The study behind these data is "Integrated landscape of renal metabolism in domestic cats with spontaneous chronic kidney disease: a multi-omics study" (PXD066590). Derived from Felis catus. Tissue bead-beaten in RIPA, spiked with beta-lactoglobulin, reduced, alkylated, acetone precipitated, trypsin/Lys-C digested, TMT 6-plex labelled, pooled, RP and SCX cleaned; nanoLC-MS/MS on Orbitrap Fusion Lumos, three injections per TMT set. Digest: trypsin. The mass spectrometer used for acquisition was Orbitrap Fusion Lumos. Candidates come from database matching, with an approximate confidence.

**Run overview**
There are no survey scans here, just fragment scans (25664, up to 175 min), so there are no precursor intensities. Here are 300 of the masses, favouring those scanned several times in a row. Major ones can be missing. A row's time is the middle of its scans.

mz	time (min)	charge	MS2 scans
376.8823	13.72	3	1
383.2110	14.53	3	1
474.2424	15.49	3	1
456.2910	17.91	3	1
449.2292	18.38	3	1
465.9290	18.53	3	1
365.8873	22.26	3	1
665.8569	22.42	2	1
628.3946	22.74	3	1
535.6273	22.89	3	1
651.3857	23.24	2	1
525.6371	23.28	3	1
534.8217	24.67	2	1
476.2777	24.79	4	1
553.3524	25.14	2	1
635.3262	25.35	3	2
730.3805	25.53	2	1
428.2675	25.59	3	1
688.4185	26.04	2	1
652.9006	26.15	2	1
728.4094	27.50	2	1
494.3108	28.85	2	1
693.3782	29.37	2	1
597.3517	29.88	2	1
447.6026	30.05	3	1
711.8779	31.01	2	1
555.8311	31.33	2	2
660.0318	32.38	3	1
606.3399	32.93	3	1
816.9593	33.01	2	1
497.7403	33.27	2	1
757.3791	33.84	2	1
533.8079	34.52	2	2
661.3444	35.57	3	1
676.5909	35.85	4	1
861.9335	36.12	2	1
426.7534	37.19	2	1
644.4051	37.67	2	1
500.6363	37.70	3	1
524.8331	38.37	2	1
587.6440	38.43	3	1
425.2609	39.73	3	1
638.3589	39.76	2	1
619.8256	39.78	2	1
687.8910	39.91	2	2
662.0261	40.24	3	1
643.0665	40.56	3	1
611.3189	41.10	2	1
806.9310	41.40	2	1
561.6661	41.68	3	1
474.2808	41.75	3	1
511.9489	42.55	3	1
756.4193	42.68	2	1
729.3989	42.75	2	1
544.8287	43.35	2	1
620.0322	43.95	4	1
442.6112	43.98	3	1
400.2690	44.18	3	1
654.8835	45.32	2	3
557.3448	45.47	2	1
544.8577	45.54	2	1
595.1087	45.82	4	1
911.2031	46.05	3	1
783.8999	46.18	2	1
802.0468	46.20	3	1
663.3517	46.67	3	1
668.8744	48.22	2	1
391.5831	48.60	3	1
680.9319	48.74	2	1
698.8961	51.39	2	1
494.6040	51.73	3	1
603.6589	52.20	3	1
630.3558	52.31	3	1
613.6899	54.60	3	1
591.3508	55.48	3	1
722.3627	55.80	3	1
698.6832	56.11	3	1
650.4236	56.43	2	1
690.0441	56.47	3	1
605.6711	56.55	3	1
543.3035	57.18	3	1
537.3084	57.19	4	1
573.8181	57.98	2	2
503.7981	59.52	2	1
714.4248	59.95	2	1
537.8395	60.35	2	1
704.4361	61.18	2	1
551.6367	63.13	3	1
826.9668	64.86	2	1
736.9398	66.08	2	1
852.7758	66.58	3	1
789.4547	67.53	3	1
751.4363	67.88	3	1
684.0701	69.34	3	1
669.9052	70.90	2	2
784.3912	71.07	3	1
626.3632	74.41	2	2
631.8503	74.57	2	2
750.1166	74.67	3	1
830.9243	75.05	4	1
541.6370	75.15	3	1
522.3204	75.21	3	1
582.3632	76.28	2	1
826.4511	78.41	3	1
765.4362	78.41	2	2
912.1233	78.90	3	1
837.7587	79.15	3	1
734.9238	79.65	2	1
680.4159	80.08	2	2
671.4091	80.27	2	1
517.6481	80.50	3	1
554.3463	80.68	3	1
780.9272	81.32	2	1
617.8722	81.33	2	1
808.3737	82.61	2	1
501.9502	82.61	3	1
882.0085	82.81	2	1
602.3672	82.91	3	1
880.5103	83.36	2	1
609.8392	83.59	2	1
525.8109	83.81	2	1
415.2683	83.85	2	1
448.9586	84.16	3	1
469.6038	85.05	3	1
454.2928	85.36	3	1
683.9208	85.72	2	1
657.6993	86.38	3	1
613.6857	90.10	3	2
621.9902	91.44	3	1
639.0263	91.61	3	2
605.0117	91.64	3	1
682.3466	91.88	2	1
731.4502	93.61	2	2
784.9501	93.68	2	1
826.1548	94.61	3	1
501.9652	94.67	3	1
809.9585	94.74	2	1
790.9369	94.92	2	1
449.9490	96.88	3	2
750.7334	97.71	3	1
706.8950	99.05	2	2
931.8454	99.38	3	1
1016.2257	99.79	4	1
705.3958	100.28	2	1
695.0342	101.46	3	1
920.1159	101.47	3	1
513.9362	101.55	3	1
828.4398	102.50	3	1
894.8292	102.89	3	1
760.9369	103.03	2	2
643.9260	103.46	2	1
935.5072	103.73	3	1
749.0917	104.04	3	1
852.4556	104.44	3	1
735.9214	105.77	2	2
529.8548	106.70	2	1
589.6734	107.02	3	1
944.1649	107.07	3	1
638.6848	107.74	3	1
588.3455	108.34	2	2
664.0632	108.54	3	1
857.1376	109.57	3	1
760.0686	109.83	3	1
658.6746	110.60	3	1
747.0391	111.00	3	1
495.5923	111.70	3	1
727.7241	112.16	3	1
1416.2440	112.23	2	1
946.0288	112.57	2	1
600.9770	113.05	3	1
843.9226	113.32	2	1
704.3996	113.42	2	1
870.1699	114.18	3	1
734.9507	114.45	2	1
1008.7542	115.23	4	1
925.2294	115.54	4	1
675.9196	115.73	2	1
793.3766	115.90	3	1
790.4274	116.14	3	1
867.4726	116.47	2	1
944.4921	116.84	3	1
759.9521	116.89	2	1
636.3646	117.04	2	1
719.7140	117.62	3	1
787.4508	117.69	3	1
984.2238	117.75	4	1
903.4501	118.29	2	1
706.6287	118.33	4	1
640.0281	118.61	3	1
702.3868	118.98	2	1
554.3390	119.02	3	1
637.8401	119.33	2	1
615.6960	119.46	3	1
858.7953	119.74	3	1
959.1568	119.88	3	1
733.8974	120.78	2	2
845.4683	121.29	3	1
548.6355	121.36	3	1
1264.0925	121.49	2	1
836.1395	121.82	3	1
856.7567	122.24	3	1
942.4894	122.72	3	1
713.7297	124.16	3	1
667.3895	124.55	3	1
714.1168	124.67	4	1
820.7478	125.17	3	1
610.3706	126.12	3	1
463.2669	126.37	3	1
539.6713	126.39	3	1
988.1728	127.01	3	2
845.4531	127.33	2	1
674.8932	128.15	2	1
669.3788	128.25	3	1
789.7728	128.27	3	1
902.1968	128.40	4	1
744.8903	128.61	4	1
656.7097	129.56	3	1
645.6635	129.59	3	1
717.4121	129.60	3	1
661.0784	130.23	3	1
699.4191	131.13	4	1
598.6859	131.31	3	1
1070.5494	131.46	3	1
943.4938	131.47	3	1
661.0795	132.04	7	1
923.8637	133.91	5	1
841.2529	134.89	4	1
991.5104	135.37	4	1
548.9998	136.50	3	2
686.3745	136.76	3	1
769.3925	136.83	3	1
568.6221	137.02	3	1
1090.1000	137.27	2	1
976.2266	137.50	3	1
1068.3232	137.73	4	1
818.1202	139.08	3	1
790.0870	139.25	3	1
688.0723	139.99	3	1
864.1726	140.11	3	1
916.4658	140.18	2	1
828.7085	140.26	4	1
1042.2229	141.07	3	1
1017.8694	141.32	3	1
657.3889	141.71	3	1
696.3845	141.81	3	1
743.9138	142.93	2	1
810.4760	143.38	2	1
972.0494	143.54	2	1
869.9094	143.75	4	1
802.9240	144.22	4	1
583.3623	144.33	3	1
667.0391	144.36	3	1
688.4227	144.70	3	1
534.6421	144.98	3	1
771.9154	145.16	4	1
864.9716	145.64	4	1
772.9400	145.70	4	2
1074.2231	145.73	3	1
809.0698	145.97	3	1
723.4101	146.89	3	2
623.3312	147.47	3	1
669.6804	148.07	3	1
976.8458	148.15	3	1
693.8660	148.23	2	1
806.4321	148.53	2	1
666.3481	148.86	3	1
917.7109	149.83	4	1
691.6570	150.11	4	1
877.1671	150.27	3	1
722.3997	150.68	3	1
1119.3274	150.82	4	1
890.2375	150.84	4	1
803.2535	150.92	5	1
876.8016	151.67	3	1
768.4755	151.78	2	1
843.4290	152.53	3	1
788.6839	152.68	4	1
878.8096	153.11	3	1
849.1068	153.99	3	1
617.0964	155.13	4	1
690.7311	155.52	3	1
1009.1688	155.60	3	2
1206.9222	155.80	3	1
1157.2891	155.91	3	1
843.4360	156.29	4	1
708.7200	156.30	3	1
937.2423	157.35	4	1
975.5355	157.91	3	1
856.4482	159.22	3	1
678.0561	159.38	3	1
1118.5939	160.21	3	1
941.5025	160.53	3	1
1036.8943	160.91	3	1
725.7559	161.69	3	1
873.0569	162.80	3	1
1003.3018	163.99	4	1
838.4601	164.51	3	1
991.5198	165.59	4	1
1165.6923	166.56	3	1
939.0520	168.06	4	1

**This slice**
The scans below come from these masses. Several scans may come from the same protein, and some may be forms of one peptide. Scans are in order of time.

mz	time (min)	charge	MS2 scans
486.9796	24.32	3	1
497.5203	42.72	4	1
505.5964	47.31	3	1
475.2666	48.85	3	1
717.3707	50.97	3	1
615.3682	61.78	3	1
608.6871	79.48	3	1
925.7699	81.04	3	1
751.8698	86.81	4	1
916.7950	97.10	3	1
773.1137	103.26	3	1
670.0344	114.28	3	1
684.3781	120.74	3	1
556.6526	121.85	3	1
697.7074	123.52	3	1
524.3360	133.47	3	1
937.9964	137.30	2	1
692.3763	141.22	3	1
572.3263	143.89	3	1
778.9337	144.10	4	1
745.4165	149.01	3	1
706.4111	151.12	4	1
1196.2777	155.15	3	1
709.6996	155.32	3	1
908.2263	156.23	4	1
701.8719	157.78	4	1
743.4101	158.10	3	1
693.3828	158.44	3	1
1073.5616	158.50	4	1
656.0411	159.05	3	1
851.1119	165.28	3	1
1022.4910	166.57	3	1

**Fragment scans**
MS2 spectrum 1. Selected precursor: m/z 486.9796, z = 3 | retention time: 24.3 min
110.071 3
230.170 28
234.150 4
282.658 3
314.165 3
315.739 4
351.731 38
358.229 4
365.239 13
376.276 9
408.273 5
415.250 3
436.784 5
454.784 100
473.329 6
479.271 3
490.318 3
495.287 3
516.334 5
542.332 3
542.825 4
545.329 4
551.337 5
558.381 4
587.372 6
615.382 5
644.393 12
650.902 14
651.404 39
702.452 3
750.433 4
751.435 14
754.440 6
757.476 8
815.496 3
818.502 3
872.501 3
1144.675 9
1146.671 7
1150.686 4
Fragment matches: 230.170 [cleaved tag], 351.731 [b2++], 376.276 [y1+], 408.273 [b3++], 436.784 [b4++], 490.318 [y2+], 542.332 [b6++], 587.372 [y3+], 644.393 [y4+], 702.452 [b2+], 757.476 [y5+], 872.501 [y6+]
Call: (+229.16)-K(+229.16)DIGPNK(+229.16) - secure, 99%
From: a variant or close relative of Heat shock protein family A (Hsp70) member 8 (HSPA8, A0ABI7YYV4)

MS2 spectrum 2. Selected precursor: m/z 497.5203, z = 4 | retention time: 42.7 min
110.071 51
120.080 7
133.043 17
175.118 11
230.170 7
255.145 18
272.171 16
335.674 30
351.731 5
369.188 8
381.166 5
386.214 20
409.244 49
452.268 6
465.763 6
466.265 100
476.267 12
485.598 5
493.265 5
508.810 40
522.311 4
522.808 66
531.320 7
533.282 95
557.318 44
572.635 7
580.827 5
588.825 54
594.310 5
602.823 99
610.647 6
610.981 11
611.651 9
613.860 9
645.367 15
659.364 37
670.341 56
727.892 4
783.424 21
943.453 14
Fragment matches: 110.071 [Imm-H], 120.080 [Imm-F], 133.043 [Imm-C(cam)], 175.118 [y1+], 230.170 [cleaved tag], 255.145 [y2-NH3+], 272.171 [y2+], 335.674 [y5++], 351.731 [b2++], 369.188 [y3-NH3+], 386.214 [y3+], 409.244 [b3++], 466.265 [b4++], 485.598 [b8+++], 493.265 [parent-NH3++++], 522.808 [b5++], 533.282 [y4+], 572.635 [b10+++], 594.310 [b6-NH3++], 602.823 [b6++], 659.364 [b7++], 670.341 [y5+], 727.892 [b8++], 783.424 [y6+], 943.453 [y7+]
Call: (+229.16)-DK(+229.16)DNLC(+57.02)LHFNPR - secure, 99%
From: Galectin (LGALS1, A0ABI8A288)

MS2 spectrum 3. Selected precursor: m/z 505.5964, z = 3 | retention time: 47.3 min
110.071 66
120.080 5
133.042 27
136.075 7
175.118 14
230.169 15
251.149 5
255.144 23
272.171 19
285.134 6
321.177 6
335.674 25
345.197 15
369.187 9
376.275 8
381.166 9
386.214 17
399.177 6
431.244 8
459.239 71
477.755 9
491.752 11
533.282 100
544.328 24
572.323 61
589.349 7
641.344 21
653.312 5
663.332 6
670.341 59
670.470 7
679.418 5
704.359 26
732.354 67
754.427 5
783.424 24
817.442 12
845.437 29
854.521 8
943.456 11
Against scan 2, the neutral mass is about 472.28 Da lighter. Shared peaks include that scan's y1+, y2+, y3+, y4+, y5+, y5++, y6+ and y7+. Shifted by that mass, divided by the ion's charge: scan 2's b8++ to 491.752 (b6++ here).
Fragment matches: 110.071 [Imm-H], 120.080 [Imm-F], 133.042 [Imm-C(cam)], 175.118 [y1+], 230.169 [cleaved tag], 251.149 [int LH], 255.144 [y2-NH3+], 272.171 [y2+], 285.134 [int HF], 335.674 [y5++], 345.197 [b1+], 369.187 [y3-NH3+], 386.214 [y3+], 399.177 [int HFN], 431.244 [a2+], 459.239 [b2+], 491.752 [b6++], 533.282 [y4+], 544.328 [a3+], 572.323 [b3+], 653.312 [y5-NH3+], 670.341 [y5+], 704.359 [a4+], 732.354 [b4+], 783.424 [y6+], 817.442 [a5+], 845.437 [b5+], 943.456 [y7+]
Call: (+229.16)-DNLC(+57.02)LHFNPR - secure, 99%
From: Galectin (LGALS1, A0ABI8A288)

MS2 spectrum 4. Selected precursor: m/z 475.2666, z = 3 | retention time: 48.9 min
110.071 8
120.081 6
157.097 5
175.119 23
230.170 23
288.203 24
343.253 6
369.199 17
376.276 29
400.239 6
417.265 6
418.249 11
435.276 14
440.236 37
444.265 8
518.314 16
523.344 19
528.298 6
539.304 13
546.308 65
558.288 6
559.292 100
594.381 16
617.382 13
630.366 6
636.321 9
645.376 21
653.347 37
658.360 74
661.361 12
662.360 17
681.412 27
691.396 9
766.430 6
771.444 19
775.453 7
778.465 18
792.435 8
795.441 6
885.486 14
Fragment matches: 110.071 [Imm-H], 175.119 [y1+], 230.170 [cleaved tag], 369.199 [y3+], 440.236 [y4+], 444.265 [b2+], 539.304 [y5+], 559.292 [b3+], 630.366 [a4+], 636.321 [y6-NH3+], 653.347 [y6+], 658.360 [b4+], 766.430 [y7+], 771.444 [b5+], 885.486 [b6+]
Call: (+229.16)-VDDVINVAGHR - secure, 99%
From: Acyl-CoA synthetase short-chain family member 3, mitochondrial (ACSS3, A0ABI7XHX6)

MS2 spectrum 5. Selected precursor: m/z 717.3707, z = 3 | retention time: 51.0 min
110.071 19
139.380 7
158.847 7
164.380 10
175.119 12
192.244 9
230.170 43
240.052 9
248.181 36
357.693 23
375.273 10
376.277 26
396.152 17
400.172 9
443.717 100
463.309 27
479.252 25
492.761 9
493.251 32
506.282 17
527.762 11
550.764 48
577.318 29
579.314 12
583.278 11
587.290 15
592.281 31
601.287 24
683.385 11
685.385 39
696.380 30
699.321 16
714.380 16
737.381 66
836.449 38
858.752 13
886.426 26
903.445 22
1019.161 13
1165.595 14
Fragment matches: 110.071 [Imm-H], 230.170 [cleaved tag], 357.693 [b4++], 376.277 [y1+], 443.717 [b6++], 463.309 [y2+], 493.251 [b7++], 506.282 [b2+], 550.764 [b8++], 577.318 [b3+], 592.281 [b9-H2O++], 601.287 [b9++], 714.380 [b4+], 737.381 [y4+], 836.449 [y5+], 886.426 [b6+]
Call: (+229.16)-FEAHGDVN(+0.98)TIVC(+57.02)NSK(+229.16) - secure, 99%
From: Galectin (LGALS1, A0ABI8A288)

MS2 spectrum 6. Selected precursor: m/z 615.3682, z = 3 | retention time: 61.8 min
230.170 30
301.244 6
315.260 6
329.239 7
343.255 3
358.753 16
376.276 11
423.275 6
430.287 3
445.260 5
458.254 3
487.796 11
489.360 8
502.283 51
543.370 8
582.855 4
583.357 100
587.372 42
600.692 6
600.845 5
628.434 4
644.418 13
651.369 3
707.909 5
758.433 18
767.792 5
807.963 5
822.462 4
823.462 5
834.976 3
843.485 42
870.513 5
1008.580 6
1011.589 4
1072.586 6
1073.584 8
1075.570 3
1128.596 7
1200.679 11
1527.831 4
Fragment matches: 230.170 [cleaved tag], 301.244 [a1+], 329.239 [b1+], 358.753 [y4++], 376.276 [y1+], 423.275 [y5++], 430.287 [b2+], 487.796 [y6++], 489.360 [y2+], 543.370 [b3+], 600.845 [y8++], 628.434 [y3-NH3+], 644.418 [b4+], 651.369 [y9++], 707.909 [y10++], 758.433 [y11++], 870.513 [b6+], 1128.596 [b8+], 1200.679 [y8+]
Call: (+229.16)-VTLTPEEEARLK(+229.16) - secure, 99%
From: L-lactate dehydrogenase (LDHA, A0ABI7YCM0)

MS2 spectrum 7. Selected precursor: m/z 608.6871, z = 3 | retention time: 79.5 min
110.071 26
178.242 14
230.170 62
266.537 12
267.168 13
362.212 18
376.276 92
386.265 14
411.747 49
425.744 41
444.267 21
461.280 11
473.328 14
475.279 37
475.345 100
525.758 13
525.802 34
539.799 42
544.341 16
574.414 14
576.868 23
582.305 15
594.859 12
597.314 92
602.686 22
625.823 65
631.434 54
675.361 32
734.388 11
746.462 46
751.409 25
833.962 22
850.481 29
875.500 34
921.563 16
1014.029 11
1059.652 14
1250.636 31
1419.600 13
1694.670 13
Fragment matches: 230.170 [cleaved tag], 376.276 [y1+], 425.744 [b5++], 475.279 [b6++], 475.345 [y2+], 539.799 [b7++], 574.414 [y3+], 597.314 [b8++], 602.686 [parent-H2O+++], 625.823 [b9++], 631.434 [y4+], 675.361 [b10++], 734.388 [b4-NH3+], 746.462 [y5+], 751.409 [b4+], 850.481 [b5+], 875.500 [y6+], 1250.636 [b9+]
Call: (+229.16)-RFSMVVEDGVVK(+229.16) - secure, 99%
From: Peroxiredoxin-5 (A0ABI7YRC6)

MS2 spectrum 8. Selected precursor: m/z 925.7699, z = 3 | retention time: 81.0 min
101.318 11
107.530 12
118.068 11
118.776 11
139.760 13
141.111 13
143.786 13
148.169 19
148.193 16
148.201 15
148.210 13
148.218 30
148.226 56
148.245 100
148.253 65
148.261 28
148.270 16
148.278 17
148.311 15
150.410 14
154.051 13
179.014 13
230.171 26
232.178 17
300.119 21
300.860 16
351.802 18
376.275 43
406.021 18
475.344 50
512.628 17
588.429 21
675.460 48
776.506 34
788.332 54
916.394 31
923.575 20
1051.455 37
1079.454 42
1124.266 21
Fragment matches: 230.171 [cleaved tag], 300.119 [int PDS], 376.275 [y1+], 475.344 [y2+], 588.429 [y3+], 675.460 [y4+], 776.506 [y5+], 788.332 [b6+], 916.394 [b7+], 923.575 [y6+], 1051.455 [a8+], 1079.454 [b8+]
Call: SHRYEDQYPDSTEEDFTSLVK(+229.16) - probable, 90%
From: Secreted phosphoprotein 1 (SPP1, A0ABI7YLQ3)

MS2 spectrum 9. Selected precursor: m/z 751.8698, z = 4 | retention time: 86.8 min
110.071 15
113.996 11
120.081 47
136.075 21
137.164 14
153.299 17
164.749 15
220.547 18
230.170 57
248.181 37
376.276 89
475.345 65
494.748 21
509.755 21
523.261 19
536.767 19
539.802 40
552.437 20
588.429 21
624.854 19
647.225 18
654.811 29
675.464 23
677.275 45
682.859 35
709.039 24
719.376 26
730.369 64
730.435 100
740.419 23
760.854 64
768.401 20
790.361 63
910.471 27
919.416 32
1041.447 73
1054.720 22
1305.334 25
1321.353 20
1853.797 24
Compared with scan 8, the neutral mass is about 229.16 Da heavier. The peaks in common include scan 8's y1+, y2+, y3+ and y4+.
Fragment matches: 110.071 [Imm-H], 120.081 [Imm-F], 136.075 [Imm-Y], 230.170 [cleaved tag], 376.276 [y1+], 475.345 [y2+], 588.429 [y3+], 654.811 [b8++], 675.464 [y4+], 760.854 [b10++], 919.416 [b13++], 1041.447 [b15++]
Call: (+229.16)-SHRYEDQYPDSTEEDFTSLVK(+229.16) - probable, 90%
From: Secreted phosphoprotein 1 (SPP1, A0ABI7YLQ3)

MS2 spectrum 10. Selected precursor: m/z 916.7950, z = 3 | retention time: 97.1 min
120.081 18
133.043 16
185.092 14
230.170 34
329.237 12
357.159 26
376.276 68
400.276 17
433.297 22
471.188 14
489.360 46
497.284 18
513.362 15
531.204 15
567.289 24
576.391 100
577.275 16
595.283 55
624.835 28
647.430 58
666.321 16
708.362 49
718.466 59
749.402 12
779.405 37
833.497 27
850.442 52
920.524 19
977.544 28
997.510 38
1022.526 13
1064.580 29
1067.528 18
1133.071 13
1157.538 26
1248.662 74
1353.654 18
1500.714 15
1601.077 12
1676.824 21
Fragment matches: 120.081 [Imm-F], 133.043 [Imm-C(cam)], 185.092 [int PS], 230.170 [cleaved tag], 376.276 [y1+], 489.360 [y2+], 531.204 [int PSSGSD], 567.289 [a6+], 576.391 [y3+], 577.275 [b6-H2O+], 595.283 [b6+], 624.835 [y11++], 647.430 [y4+], 708.362 [b7+], 718.466 [y5+], 779.405 [b8+], 833.497 [y6+], 850.442 [b9+], 920.524 [y7+], 977.544 [y8+], 997.510 [b10+], 1064.580 [y9+], 1157.538 [b11+], 1248.662 [y11+], 1353.654 [b13-H2O+], 1500.714 [b14+]
Call: LASGEHIAAFC(+57.02)LTEPSSGSDAASIK(+229.16) - secure, 99%
From: Acyl-CoA dehydrogenase family member 9 (ACAD9, A0ABI7WV79)

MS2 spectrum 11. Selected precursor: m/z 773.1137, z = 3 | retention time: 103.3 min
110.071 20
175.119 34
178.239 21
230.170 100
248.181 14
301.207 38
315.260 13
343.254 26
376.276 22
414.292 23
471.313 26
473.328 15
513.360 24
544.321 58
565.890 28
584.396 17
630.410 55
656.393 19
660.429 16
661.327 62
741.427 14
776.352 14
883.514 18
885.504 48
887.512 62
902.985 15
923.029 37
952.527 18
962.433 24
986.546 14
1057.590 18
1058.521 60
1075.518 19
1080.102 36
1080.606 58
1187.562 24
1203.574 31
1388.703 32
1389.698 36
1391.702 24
Fragment matches: 175.119 [y1+], 230.170 [cleaved tag], 301.207 [b1+], 414.292 [b2+], 513.360 [b3+], 544.321 [y5+], 565.890 [b6++], 630.410 [b7++], 660.429 [b4+], 887.512 [b12++], 902.985 [y14++], 923.029 [b13++], 952.527 [y15++], 1058.521 [y10+], 1187.562 [y11+]
Call: (+229.16)-AIVFIK(+229.16)EPSSQDALQGR - secure, 99%
From: Protein tyrosine kinase 7 (inactive) (PTK7, A0ABI8AJ83)

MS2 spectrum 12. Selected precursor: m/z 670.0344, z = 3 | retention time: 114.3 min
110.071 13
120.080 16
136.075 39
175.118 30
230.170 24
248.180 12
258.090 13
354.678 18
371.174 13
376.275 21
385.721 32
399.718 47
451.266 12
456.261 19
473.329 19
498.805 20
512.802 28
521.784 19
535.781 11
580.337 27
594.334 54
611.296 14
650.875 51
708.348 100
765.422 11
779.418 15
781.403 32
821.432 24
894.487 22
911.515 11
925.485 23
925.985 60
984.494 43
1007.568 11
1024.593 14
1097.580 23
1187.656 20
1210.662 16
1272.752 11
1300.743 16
Fragment matches: 136.075 [Imm-Y], 175.118 [y1+], 230.170 [cleaved tag], 258.090 [int PC(+57.02)], 354.678 [y5++], 371.174 [int LPC(+57.02)], 399.718 [b5++], 451.266 [y3+], 456.261 [b6++], 512.802 [b7++], 594.334 [b8++], 611.296 [y4+], 650.875 [b9++], 708.348 [y5+], 779.418 [b11++], 781.403 [b5-NH3+], 821.432 [y6+], 894.487 [b6-NH3+], 911.515 [b6+], 984.494 [y7+], 1007.568 [b7-NH3+], 1024.593 [b7+], 1097.580 [y8+], 1187.656 [b8+], 1210.662 [y9+], 1272.752 [a9+], 1300.743 [b9+]
Call: (+229.16)-GPREEIIYLPC(+57.02)IYR - secure, 99%
From: Methanethiol oxidase (SELENBP1, A0ABI7Z859)

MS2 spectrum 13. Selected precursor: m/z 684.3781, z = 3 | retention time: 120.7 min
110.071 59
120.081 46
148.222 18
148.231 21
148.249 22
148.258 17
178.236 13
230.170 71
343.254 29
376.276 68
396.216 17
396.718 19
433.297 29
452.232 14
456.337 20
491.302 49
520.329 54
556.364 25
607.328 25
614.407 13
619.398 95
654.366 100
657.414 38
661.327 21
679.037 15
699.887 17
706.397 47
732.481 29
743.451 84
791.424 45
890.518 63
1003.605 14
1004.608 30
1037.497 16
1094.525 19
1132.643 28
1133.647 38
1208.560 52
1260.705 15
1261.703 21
Fragment matches: 110.071 [Imm-H], 120.081 [Imm-F], 230.170 [cleaved tag], 343.254 [b1+], 376.276 [y1+], 396.216 [y4++], 456.337 [b2+], 491.302 [y2+], 614.407 [b4+], 654.366 [y3+], 743.451 [b5+], 791.424 [y4+], 890.518 [b6+], 1003.605 [b7+], 1132.643 [b8+], 1133.647 [b8+ isotope], 1260.705 [b9+], 1261.703 [b9+ isotope]
Call: (+229.16)-LLSAEFLEQHYDK(+229.16) - secure, 99%
From: Calcium binding protein 39 (CAB39, A0ABI7ZL62)

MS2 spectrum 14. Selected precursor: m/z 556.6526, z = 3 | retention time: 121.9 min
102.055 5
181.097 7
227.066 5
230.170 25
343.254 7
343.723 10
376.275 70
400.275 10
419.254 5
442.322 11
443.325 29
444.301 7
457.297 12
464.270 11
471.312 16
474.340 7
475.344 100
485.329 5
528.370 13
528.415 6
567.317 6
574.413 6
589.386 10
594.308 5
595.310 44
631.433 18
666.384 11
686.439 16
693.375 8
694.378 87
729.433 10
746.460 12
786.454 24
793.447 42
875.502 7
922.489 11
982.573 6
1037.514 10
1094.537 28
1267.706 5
Relative to scan 7, this peptide measures about 156.10 Da lighter. Recurring here: scan 7's y1+, y2+, y3+, y4+, y5+ and y6+. Shifted by that mass: that scan's b4+ to 595.310 (b3+ here), b5+ to 694.378 (b4+ here), b9+ to 1094.537 (b8+ here).
Fragment matches: 102.055 [Imm-E], 230.170 [cleaved tag], 376.275 [y1+], 464.270 [b2+], 475.344 [y2+], 567.317 [a3+], 574.413 [y3+], 595.310 [b3+], 631.433 [y4+], 666.384 [a4+], 694.378 [b4+], 729.433 [y5-NH3+], 746.460 [y5+], 793.447 [b5+], 875.502 [y6+], 922.489 [b6+], 1037.514 [b7+], 1094.537 [b8+]
Call: (+229.16)-FSMVVEDGVVK(+229.16) - secure, 99%
From: Peroxiredoxin-5 (A0ABI7YRC6)

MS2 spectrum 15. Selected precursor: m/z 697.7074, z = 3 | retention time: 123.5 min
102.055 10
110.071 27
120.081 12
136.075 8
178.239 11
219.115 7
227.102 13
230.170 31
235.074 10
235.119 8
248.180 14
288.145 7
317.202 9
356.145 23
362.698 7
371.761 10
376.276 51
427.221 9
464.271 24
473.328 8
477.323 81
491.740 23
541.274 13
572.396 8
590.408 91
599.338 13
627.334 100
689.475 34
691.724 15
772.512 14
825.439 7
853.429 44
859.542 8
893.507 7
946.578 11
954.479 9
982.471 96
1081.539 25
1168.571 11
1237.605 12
Fragment matches: 102.055 [Imm-E], 120.081 [Imm-F], 136.075 [Imm-Y], 227.102 [int PE], 230.170 [cleaved tag], 235.074 [int SM(+15.99)], 317.202 [b1+], 356.145 [int PEE], 376.276 [y1+], 464.271 [b2+], 477.323 [y2+], 572.396 [y3-H2O+], 590.408 [y3+], 599.338 [a3+], 627.334 [b3+], 689.475 [y4+], 772.512 [y5-CH4SO+], 825.439 [a5+], 853.429 [b5+], 859.542 [y6-CH4SO+], 946.578 [y7-CH4SO+], 954.479 [a6+], 982.471 [b6+], 1081.539 [b7+], 1168.571 [b8+], 1237.605 [b9-H2O+]
Call: (+229.16)-SFYPEEVSSM(+15.99)VLTK(+229.16) - secure, 99%
From: Heat shock protein family A (Hsp70) member 8 (HSPA8, A0ABI7YYV4)

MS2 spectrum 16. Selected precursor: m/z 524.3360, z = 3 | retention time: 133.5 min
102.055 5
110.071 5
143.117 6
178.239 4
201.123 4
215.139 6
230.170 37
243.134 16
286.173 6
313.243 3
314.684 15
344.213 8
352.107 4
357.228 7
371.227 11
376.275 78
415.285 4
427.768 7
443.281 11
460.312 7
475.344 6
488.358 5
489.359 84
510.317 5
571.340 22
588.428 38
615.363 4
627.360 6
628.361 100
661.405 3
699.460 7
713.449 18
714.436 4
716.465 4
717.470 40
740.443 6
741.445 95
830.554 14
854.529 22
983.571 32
Fragment matches: 102.055 [Imm-E], 215.139 [int IE-CO], 230.170 [cleaved tag], 243.134 [int IE], 344.213 [b1+], 376.275 [y1+], 415.285 [a2+], 443.281 [b2+], 489.359 [y2+], 571.340 [b3+], 588.428 [y3+], 628.361 [b4+], 699.460 [y4-H2O+], 713.449 [a5+], 717.470 [y4+], 741.445 [b5+], 830.554 [y5+], 854.529 [b6+], 983.571 [b7+]
Call: (+229.16)-NVQGIIEVLK(+229.16) - secure, 99%
From: PROP1-like PPR domain-containing protein (LRPPRC, A0ABI7XU63)

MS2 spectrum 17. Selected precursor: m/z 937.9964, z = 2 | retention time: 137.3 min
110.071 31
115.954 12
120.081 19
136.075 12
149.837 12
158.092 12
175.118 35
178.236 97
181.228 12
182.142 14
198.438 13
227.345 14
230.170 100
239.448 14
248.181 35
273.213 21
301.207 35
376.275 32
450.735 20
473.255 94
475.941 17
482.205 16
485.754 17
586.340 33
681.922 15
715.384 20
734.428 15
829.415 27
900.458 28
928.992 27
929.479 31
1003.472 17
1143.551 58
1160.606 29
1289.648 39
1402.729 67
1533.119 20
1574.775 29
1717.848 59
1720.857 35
Fragment matches: 158.092 [y1-NH3+], 175.118 [y1+], 230.170 [cleaved tag], 273.213 [a1+], 301.207 [b1+], 473.255 [b3+], 586.340 [b4+], 715.384 [b5+], 829.415 [b6+], 900.458 [b7+], 928.992 [parent-H2O++], 929.479 [parent-NH3++], 1143.551 [b9+], 1160.606 [y10+], 1289.648 [y11+], 1402.729 [y12+], 1574.775 [y14+]
Call: (+229.16)-AGDIENAENILTVMR - secure, 99%
From: PROP1-like PPR domain-containing protein (LRPPRC, A0ABI7XU63)

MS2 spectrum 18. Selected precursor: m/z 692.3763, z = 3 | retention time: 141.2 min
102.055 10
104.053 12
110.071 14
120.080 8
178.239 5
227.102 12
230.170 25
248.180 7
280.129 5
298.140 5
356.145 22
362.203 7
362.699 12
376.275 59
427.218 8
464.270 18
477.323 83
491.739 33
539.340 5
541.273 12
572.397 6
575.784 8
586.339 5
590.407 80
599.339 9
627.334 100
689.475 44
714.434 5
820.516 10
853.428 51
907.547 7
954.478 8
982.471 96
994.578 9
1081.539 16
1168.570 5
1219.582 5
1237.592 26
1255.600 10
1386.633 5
Relative to scan 15, the neutral mass is about 15.99 Da lighter. Recurring here: that scan's b5+, b6+, b7+, b8+, y1+, y2+, y3+ and y4+.
Fragment matches: 102.055 [Imm-E], 104.053 [Imm-M], 120.080 [Imm-F], 227.102 [int PE], 230.170 [cleaved tag], 356.145 [int PEE], 376.275 [y1+], 464.270 [b2+], 477.323 [y2+], 572.397 [y3-H2O+], 590.407 [y3+], 599.339 [a3+], 627.334 [b3+], 689.475 [y4+], 820.516 [y5+], 853.428 [b5+], 907.547 [y6+], 954.478 [a6+], 982.471 [b6+], 994.578 [y7+], 1081.539 [b7+], 1168.570 [b8+], 1237.592 [b9-H2O+], 1255.600 [b9+], 1386.633 [b10+]
Call: (+229.16)-SFYPEEVSSMVLTK(+229.16) - secure, 99%
From: Heat shock protein family A (Hsp70) member 8 (HSPA8, A0ABI7YYV4)

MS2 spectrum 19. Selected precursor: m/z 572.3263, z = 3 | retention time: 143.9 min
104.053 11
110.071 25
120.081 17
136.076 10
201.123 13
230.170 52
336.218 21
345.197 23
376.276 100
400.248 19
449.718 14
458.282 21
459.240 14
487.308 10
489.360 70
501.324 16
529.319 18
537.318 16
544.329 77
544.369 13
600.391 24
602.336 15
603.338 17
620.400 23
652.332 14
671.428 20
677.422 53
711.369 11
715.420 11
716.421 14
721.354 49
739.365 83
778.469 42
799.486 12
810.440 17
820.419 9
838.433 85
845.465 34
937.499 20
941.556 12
Fragment matches: 104.053 [Imm-M], 120.081 [Imm-F], 201.123 [int VT], 230.170 [cleaved tag], 376.276 [y1+], 489.360 [y2+], 620.400 [y3+], 652.332 [b4+], 677.422 [y4+], 711.369 [a5+], 721.354 [b5-H2O+], 739.365 [b5+], 778.469 [y5+], 810.440 [a6+], 820.419 [b6-H2O+], 838.433 [b6+], 937.499 [b7+]
Call: (+229.16)-FSMGSVVTGMLK(+229.16) - secure, 99%
From: Acyl-CoA dehydrogenase family member 9 (ACAD9, A0ABI7WV79)

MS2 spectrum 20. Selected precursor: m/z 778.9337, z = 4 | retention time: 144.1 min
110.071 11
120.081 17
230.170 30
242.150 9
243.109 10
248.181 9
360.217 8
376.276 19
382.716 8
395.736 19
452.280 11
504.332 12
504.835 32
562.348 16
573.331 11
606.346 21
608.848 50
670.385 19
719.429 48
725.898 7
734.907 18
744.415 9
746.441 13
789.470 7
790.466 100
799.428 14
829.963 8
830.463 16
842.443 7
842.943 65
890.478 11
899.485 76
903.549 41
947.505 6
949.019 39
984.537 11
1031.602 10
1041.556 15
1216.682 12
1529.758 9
Fragment matches: 120.081 [Imm-F], 230.170 [cleaved tag], 242.150 [int LQ], 243.109 [int QN], 376.276 [y1+], 504.332 [y2+], 504.835 [y4++], 562.348 [y5++], 606.346 [b3+], 670.385 [y7++], 719.429 [b4+], 725.898 [y8-H2O++], 734.907 [y8++], 790.466 [b5+], 799.428 [y9++], 842.943 [y10++], 890.478 [y11-H2O++], 899.485 [y11++], 903.549 [b6+], 949.019 [y12++], 984.537 [y13++], 1031.602 [b7+], 1041.556 [y14++], 1216.682 [b9+]
Call: (+229.16)-QTFLALQNAVLSEETDDFK(+229.16)QK(+229.16) - secure, 99%
From: Secreted phosphoprotein 1 (SPP1, A0ABI7YLQ3)

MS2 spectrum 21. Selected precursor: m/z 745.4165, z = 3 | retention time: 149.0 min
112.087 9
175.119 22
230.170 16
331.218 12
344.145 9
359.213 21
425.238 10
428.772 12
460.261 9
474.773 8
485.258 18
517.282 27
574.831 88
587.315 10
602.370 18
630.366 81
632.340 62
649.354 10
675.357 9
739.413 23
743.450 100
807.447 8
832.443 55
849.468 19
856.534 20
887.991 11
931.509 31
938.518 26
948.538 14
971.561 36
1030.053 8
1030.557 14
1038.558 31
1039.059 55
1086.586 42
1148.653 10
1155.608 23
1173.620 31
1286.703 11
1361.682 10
Fragment matches: 112.087 [Imm-R-NH3], 175.119 [y1+], 230.170 [cleaved tag], 331.218 [y2+], 344.145 [int LDD], 359.213 [b1+], 425.238 [y7++], 460.261 [b2+], 474.773 [y8++], 485.258 [y4-NH3+], 517.282 [b3+], 574.831 [y10++], 602.370 [a4+], 630.366 [b4+], 632.340 [y11++], 649.354 [y5+], 739.413 [parent-H2O+++], 743.450 [b5+], 832.443 [y7-NH3+], 849.468 [y7+], 856.534 [b6+], 887.991 [y16++], 931.509 [y8-NH3+], 938.518 [y17++], 948.538 [y8+], 971.561 [b7+], 1030.557 [b17++], 1086.586 [b8+], 1148.653 [y10+], 1155.608 [b9-H2O+], 1173.620 [b9+], 1286.703 [b10+], 1361.682 [y12-NH3+]
Call: (+229.16)-ETGLLLDDSLVSLFGNRR - secure, 99%
From: Peroxiredoxin-5 (A0ABI7YRC6)

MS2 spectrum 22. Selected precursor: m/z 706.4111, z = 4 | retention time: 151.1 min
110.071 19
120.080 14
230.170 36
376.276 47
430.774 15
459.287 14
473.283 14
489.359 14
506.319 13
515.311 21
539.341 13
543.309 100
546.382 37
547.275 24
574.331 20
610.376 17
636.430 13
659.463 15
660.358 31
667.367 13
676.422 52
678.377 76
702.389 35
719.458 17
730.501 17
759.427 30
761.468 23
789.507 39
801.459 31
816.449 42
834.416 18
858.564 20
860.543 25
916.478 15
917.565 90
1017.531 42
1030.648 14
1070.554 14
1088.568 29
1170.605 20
Fragment matches: 110.071 [Imm-H], 230.170 [cleaved tag], 376.276 [y1+], 489.359 [y2+], 546.382 [y3+], 547.275 [b3+], 659.463 [y4+], 660.358 [b4+], 676.422 [y11++], 730.501 [y5+], 759.427 [b5+], 761.468 [y13++], 816.449 [b6+], 858.564 [y6+], 1170.605 [b10-H2O+]
Call: (+229.16)-MGEIVGLDGSIAVTLAAHQAIGLK(+229.16) - secure, 99%
From: Acyl-CoA dehydrogenase family member 9 (ACAD9, A0ABI7WV79)

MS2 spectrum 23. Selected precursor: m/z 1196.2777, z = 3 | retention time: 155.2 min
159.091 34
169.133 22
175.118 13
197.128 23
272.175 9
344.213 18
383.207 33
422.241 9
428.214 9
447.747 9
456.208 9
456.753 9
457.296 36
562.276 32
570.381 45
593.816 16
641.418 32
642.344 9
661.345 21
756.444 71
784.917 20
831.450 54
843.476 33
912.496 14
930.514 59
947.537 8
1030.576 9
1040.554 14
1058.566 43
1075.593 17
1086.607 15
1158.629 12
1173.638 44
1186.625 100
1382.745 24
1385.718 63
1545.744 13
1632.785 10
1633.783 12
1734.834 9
Fragment matches: -
Call: unassigned

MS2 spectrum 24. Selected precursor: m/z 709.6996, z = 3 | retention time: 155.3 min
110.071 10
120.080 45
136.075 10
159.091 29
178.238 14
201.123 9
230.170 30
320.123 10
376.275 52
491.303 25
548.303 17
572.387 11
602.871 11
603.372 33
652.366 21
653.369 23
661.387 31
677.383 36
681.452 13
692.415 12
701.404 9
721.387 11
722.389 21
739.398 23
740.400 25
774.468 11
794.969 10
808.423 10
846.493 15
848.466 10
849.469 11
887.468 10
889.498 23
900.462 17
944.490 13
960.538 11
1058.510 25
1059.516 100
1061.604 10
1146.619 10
Fragment matches: 120.080 [Imm-F], 159.091 [Imm-W], 230.170 [cleaved tag], 376.275 [y1+], 491.303 [y2+], 548.303 [b3+], 661.387 [b4+], 677.383 [y3+], 774.468 [b5+], 808.423 [y4+], 889.498 [b6+], 960.538 [b7+]
Call: (+229.16)-FGNILDATEEMWDK(+229.16) - secure, 99%
From: Dehydrogenase/reductase SDR family member 4 (LOC101098145, A0ABI7ZW35)

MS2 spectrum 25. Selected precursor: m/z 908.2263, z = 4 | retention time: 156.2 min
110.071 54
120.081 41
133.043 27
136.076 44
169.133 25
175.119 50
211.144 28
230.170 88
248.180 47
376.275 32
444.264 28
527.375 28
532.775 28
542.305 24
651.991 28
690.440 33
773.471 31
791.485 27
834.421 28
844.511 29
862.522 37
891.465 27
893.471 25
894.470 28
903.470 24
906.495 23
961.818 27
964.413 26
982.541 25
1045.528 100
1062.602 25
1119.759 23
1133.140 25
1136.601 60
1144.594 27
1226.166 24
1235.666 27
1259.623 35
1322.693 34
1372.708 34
Fragment matches: 133.043 [Imm-C(cam)], 136.076 [Imm-Y], 175.119 [y1+], 211.144 [int LP], 230.170 [cleaved tag], 527.375 [b3+], 690.440 [b4+], 773.471 [b5-H2O+], 791.485 [b5+], 844.511 [b6-H2O+], 862.522 [b6+], 1045.528 [y9+], 1136.601 [b9+], 1144.594 [y10+], 1235.666 [b10+], 1259.623 [y11+], 1322.693 [b11+], 1372.708 [y12+]
Call: (+229.16)-LALYTAC(+57.02)GGVSPQQC(+57.02)LPVLLDVGTNNEELLR - probable, 90%
From: Malic enzyme (ME3, A0ABI7YKI8)

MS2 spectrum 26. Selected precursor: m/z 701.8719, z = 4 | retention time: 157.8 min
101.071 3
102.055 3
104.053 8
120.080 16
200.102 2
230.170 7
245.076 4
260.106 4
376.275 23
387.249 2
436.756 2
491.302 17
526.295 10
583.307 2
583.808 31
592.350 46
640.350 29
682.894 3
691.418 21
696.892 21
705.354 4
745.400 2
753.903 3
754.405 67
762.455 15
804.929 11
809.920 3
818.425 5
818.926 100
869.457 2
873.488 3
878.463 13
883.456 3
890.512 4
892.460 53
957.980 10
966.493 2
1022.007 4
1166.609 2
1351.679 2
Fragment matches: 101.071 [Imm-Q], 102.055 [Imm-E], 104.053 [Imm-M], 120.080 [Imm-F], 200.102 [int QA], 230.170 [cleaved tag], 245.076 [int DE], 260.106 [int MQ], 376.275 [y1+], 387.249 [b3++], 436.756 [y6-H2O++], 491.302 [y2+], 526.295 [b5++], 583.808 [b6++], 592.350 [y3+], 640.350 [b7++], 691.418 [y4+], 696.892 [b8++], 745.400 [b9-H2O++], 754.405 [b9++], 762.455 [y5+], 809.920 [b10-H2O++], 818.926 [b10++], 873.488 [y6-NH3+], 883.456 [b11-H2O++], 890.512 [y6+], 892.460 [b11++], 957.980 [b12++], 1022.007 [b13++], 1166.609 [b6+]
Call: (+229.16)-GK(+229.16)EYDDLLDEFMQAVTDK(+229.16) - secure, 99%
From: Malic enzyme (ME3, A0ABI7YKI8)

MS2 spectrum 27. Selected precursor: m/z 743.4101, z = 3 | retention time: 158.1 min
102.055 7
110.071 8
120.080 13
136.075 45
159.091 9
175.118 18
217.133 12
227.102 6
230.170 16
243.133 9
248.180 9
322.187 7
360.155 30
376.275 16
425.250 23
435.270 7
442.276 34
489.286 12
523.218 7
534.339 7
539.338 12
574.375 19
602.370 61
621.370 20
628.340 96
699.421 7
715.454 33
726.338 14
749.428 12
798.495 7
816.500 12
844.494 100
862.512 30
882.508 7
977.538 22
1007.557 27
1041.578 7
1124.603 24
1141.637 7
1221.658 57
Fragment matches: 102.055 [Imm-E], 120.080 [Imm-F], 136.075 [Imm-Y], 175.118 [y1+], 230.170 [cleaved tag], 243.133 [int IE], 322.187 [y2+], 360.155 [int PFD], 435.270 [y3+], 489.286 [b3+], 523.218 [int YPFD], 534.339 [y4+], 574.375 [a4+], 602.370 [b4+], 621.370 [y5+], 715.454 [b5+], 749.428 [y6+], 816.500 [a6+], 844.494 [b6+], 862.512 [y7+], 977.538 [y8+], 1007.557 [b7+], 1124.603 [y9+], 1221.658 [y10+]
Call: (+229.16)-TTGIIEYPFDLQSVIFR - secure, 99%
From: Guanine nucleotide-binding protein subunit alpha (GNAQ, A0ABI7XRG4)

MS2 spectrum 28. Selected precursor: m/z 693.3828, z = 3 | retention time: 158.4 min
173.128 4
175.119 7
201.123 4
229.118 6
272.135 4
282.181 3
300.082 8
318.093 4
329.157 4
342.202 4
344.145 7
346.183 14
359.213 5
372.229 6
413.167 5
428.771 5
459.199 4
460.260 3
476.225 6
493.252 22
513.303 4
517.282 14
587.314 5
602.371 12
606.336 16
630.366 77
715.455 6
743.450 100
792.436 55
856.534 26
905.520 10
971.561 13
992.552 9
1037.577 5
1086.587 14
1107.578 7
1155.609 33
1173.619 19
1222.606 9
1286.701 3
Against scan 21, the neutral mass is about 156.10 Da lighter. The peaks in common include scan 21's b4+, b5+, b6+, b7+, b8+, b9+, b10+ and y1+. Shifted by that mass: scan 21's y5+ to 493.252 (y4+ here), y8+ to 792.436 (y7+ here), y10+ to 992.552 (y9+ here).
Fragment matches: 173.128 [int SL-CO], 175.119 [y1+], 201.123 [int SL], 229.118 [int LD], 272.135 [y2-NH3+], 300.082 [int DDS-H2O], 318.093 [int DDS], 329.157 [y3-NH3+], 342.202 [int LLD], 344.145 [int LDD], 346.183 [y3+], 359.213 [b1+], 460.260 [b2+], 476.225 [y4-NH3+], 493.252 [y4+], 517.282 [b3+], 602.371 [a4+], 606.336 [y5+], 630.366 [b4+], 715.455 [a5+], 743.450 [b5+], 792.436 [y7+], 856.534 [b6+], 905.520 [y8+], 971.561 [b7+], 992.552 [y9+], 1086.587 [b8+], 1107.578 [y10+], 1155.609 [b9-H2O+], 1173.619 [b9+], 1222.606 [y11+], 1286.701 [b10+]
Call: (+229.16)-ETGLLLDDSLVSLFGNR - secure, 99%
From: Peroxiredoxin-5 (A0ABI7YRC6)

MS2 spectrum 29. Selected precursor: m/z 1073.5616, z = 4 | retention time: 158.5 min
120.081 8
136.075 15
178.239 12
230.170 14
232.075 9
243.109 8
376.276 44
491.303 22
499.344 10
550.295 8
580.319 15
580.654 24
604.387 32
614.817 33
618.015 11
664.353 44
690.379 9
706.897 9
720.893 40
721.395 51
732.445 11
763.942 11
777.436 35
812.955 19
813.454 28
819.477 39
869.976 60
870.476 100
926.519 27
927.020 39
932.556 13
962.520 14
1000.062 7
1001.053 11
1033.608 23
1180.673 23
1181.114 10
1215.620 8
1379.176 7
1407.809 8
Fragment matches: 120.081 [Imm-F], 136.075 [Imm-Y], 230.170 [cleaved tag], 232.075 [int C(+57.02)A], 243.109 [int QN], 376.276 [y1+], 491.303 [y2+], 499.344 [b3+], 550.295 [b8++], 580.319 [b14+++], 580.654 [b14+++ isotope], 604.387 [y3+], 614.817 [b9++], 618.015 [b15+++], 664.353 [b10++], 720.893 [b11++], 721.395 [b11++ isotope], 732.445 [y4+], 777.436 [b12++], 812.955 [b13++], 813.454 [b13++ isotope], 819.477 [y5+], 869.976 [b14++], 870.476 [b14++ isotope], 926.519 [b15++], 927.020 [b15++ isotope], 932.556 [y6+], 962.520 [b7+], 1033.608 [y7+], 1180.673 [y8+], 1215.620 [b20++], 1407.809 [y10+]
Call: (+229.16)-VGLPNHDHEVLLANIFC(+57.02)AEAYYQNLFTLSQLDK(+229.16) - secure, 99%
From: Acyl-CoA dehydrogenase family member 9 (ACAD9, A0ABI7WV79)

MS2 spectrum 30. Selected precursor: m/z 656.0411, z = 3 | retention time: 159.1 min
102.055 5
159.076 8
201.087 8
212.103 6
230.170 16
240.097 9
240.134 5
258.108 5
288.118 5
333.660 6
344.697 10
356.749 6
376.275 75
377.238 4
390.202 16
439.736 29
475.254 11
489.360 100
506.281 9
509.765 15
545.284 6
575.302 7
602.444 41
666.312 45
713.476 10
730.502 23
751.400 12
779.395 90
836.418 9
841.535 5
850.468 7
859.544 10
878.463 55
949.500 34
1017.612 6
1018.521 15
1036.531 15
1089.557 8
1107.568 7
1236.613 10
Fragment matches: 102.055 [Imm-E], 159.076 [int AS], 201.087 [int AE], 230.170 [cleaved tag], 240.097 [int EQ-H2O], 258.108 [int EQ], 288.118 [int SAE], 376.275 [y1+], 377.238 [b1+], 489.360 [y2+], 506.281 [b2+], 602.444 [y3+], 666.312 [b3+], 713.476 [y4-NH3+], 730.502 [y4+], 751.400 [a4+], 779.395 [b4+], 841.535 [y5-H2O+], 850.468 [a5+], 859.544 [y5+], 878.463 [b5+], 949.500 [b6+], 1017.612 [y7+], 1018.521 [b7-H2O+], 1036.531 [b7+], 1089.557 [b8-H2O+], 1107.568 [b8+], 1236.613 [b9+]
Call: (+229.16)-FEC(+57.02)LVASAEQLLK(+229.16) - secure, 99%
From: Dipeptidyl aminopeptidase III (P3H1, A0ABI8ASH2)

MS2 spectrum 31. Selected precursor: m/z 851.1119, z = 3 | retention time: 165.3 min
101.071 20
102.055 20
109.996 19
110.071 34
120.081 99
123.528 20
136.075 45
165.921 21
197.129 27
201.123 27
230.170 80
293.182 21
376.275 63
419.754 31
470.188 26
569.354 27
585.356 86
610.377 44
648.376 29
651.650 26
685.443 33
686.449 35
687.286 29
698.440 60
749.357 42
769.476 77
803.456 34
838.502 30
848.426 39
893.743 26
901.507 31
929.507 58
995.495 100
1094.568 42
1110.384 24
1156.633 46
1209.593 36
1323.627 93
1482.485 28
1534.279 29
Fragment matches: 101.071 [Imm-Q], 102.055 [Imm-E], 120.081 [Imm-F], 201.123 [int LS], 230.170 [cleaved tag], 585.356 [b4+], 698.440 [b5+], 749.357 [y6+], 769.476 [b6+], 848.426 [y7+], 901.507 [a7+], 929.507 [b7+], 995.495 [y8+], 1094.568 [y9+], 1209.593 [y10+], 1323.627 [y11+]
Call: (+229.16)-GAQVIAC(+57.02)LSVNDVFVTTEWGR - secure, 99%
From: Peroxiredoxin-5 (A0ABI7YRC6)

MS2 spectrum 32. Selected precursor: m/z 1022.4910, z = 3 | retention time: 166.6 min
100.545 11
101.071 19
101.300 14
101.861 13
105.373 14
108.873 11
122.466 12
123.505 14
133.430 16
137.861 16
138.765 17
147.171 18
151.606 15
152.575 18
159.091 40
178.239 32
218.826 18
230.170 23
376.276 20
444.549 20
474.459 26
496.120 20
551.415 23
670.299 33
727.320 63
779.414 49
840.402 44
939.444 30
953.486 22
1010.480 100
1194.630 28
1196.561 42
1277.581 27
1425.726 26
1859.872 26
Fragment matches: 101.071 [Imm-Q], 159.091 [Imm-W], 230.170 [cleaved tag], 670.299 [y6+], 727.320 [y7+], 779.414 [b5+], 840.402 [y8+], 939.444 [b6+], 953.486 [y9+], 1010.480 [b7+], 1194.630 [y11+], 1196.561 [b8+]
Call: (+229.16)-VFSSEC(+57.02)AWQC(+57.02)VSEALQILGGSGYMR with an M+1 precursor - probable, 90%
From: Acyl-CoA dehydrogenase family member 9 (ACAD9, A0ABI7WV79)

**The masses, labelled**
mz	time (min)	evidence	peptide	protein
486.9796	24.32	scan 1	(+229.16)-K(+229.16)DIGPNK(+229.16)	a variant or close relative of HSPA8
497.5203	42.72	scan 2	(+229.16)-DK(+229.16)DNLC(+57.02)LHFNPR	LGALS1
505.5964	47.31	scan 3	(+229.16)-DNLC(+57.02)LHFNPR	LGALS1
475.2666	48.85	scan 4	(+229.16)-VDDVINVAGHR	ACSS3
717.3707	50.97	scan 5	(+229.16)-FEAHGDVN(+0.98)TIVC(+57.02)NSK(+229.16)	LGALS1
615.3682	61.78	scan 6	(+229.16)-VTLTPEEEARLK(+229.16)	LDHA
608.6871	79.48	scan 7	(+229.16)-RFSMVVEDGVVK(+229.16)	Peroxiredoxin-5 (A0ABI7YRC6)
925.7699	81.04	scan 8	SHRYEDQYPDSTEEDFTSLVK(+229.16)	SPP1
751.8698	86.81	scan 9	(+229.16)-SHRYEDQYPDSTEEDFTSLVK(+229.16)	SPP1
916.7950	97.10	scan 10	LASGEHIAAFC(+57.02)LTEPSSGSDAASIK(+229.16)	ACAD9
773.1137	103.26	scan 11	(+229.16)-AIVFIK(+229.16)EPSSQDALQGR	PTK7
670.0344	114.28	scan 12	(+229.16)-GPREEIIYLPC(+57.02)IYR	SELENBP1
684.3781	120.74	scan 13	(+229.16)-LLSAEFLEQHYDK(+229.16)	CAB39
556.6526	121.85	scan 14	(+229.16)-FSMVVEDGVVK(+229.16)	Peroxiredoxin-5 (A0ABI7YRC6)
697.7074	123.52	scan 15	(+229.16)-SFYPEEVSSM(+15.99)VLTK(+229.16)	HSPA8
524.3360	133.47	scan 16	(+229.16)-NVQGIIEVLK(+229.16)	LRPPRC
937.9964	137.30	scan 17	(+229.16)-AGDIENAENILTVMR	LRPPRC
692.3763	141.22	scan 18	(+229.16)-SFYPEEVSSMVLTK(+229.16)	HSPA8
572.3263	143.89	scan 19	(+229.16)-FSMGSVVTGMLK(+229.16)	ACAD9
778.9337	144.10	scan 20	(+229.16)-QTFLALQNAVLSEETDDFK(+229.16)QK(+229.16)	SPP1
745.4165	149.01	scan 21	(+229.16)-ETGLLLDDSLVSLFGNRR	Peroxiredoxin-5 (A0ABI7YRC6)
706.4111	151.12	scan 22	(+229.16)-MGEIVGLDGSIAVTLAAHQAIGLK(+229.16)	ACAD9
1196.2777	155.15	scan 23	unknown	-
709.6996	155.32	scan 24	(+229.16)-FGNILDATEEMWDK(+229.16)	Dehydrogenase/reductase SDR family member 4 (A0ABI7ZW35)
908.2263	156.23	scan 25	(+229.16)-LALYTAC(+57.02)GGVSPQQC(+57.02)LPVLLDVGTNNEELLR	ME3
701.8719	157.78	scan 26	(+229.16)-GK(+229.16)EYDDLLDEFMQAVTDK(+229.16)	ME3
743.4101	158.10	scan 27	(+229.16)-TTGIIEYPFDLQSVIFR	GNAQ
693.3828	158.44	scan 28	(+229.16)-ETGLLLDDSLVSLFGNR	Peroxiredoxin-5 (A0ABI7YRC6)
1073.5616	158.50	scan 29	(+229.16)-VGLPNHDHEVLLANIFC(+57.02)AEAYYQNLFTLSQLDK(+229.16)	ACAD9
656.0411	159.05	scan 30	(+229.16)-FEC(+57.02)LVASAEQLLK(+229.16)	P3H1
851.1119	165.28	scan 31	(+229.16)-GAQVIAC(+57.02)LSVNDVFVTTEWGR	Peroxiredoxin-5 (A0ABI7YRC6)
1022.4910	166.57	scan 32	(+229.16)-VFSSEC(+57.02)AWQC(+57.02)VSEALQILGGSGYMR with an M+1 precursor	ACAD9

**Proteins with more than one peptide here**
- Scans 1, 15 and 18: 2 peptides of Heat shock protein family A (Hsp70) member 8 (HSPA8, A0ABI7YYV4) or of its close relatives.
- Scans 2, 3 and 5: 3 peptides of Galectin (LGALS1, A0ABI8A288). These scans cover residues 61-87 of its 158 residues.
- Scans 7, 14, 21, 28 and 31: 5 peptides of Peroxiredoxin-5 (A0ABI7YRC6). These scans cover residues 65-85, 106-123 and 126-137 of its 160 residues.
- Scans 8, 9 and 20: 2 peptides of Secreted phosphoprotein 1 (SPP1, A0ABI7YLQ3). These scans cover residues 52-72 and 159-179 of its 299 residues.
- Scans 10, 19, 22, 29 and 32: 5 peptides of Acyl-CoA dehydrogenase family member 9 (ACAD9, A0ABI7WV79). These scans cover residues 128-151, 169-193, 305-316, 384-408 and 556-588 of its 621 residues.
- Scans 16 and 17: 2 peptides of PROP1-like PPR domain-containing protein (LRPPRC, A0ABI7XU63). These scans cover residues 245-259 and 454-463 of its 1404 residues.
- Scans 25 and 26: 2 peptides of Malic enzyme (ME3, A0ABI7YKI8). These scans cover residues 307-337 and 351-368 of its 702 residues.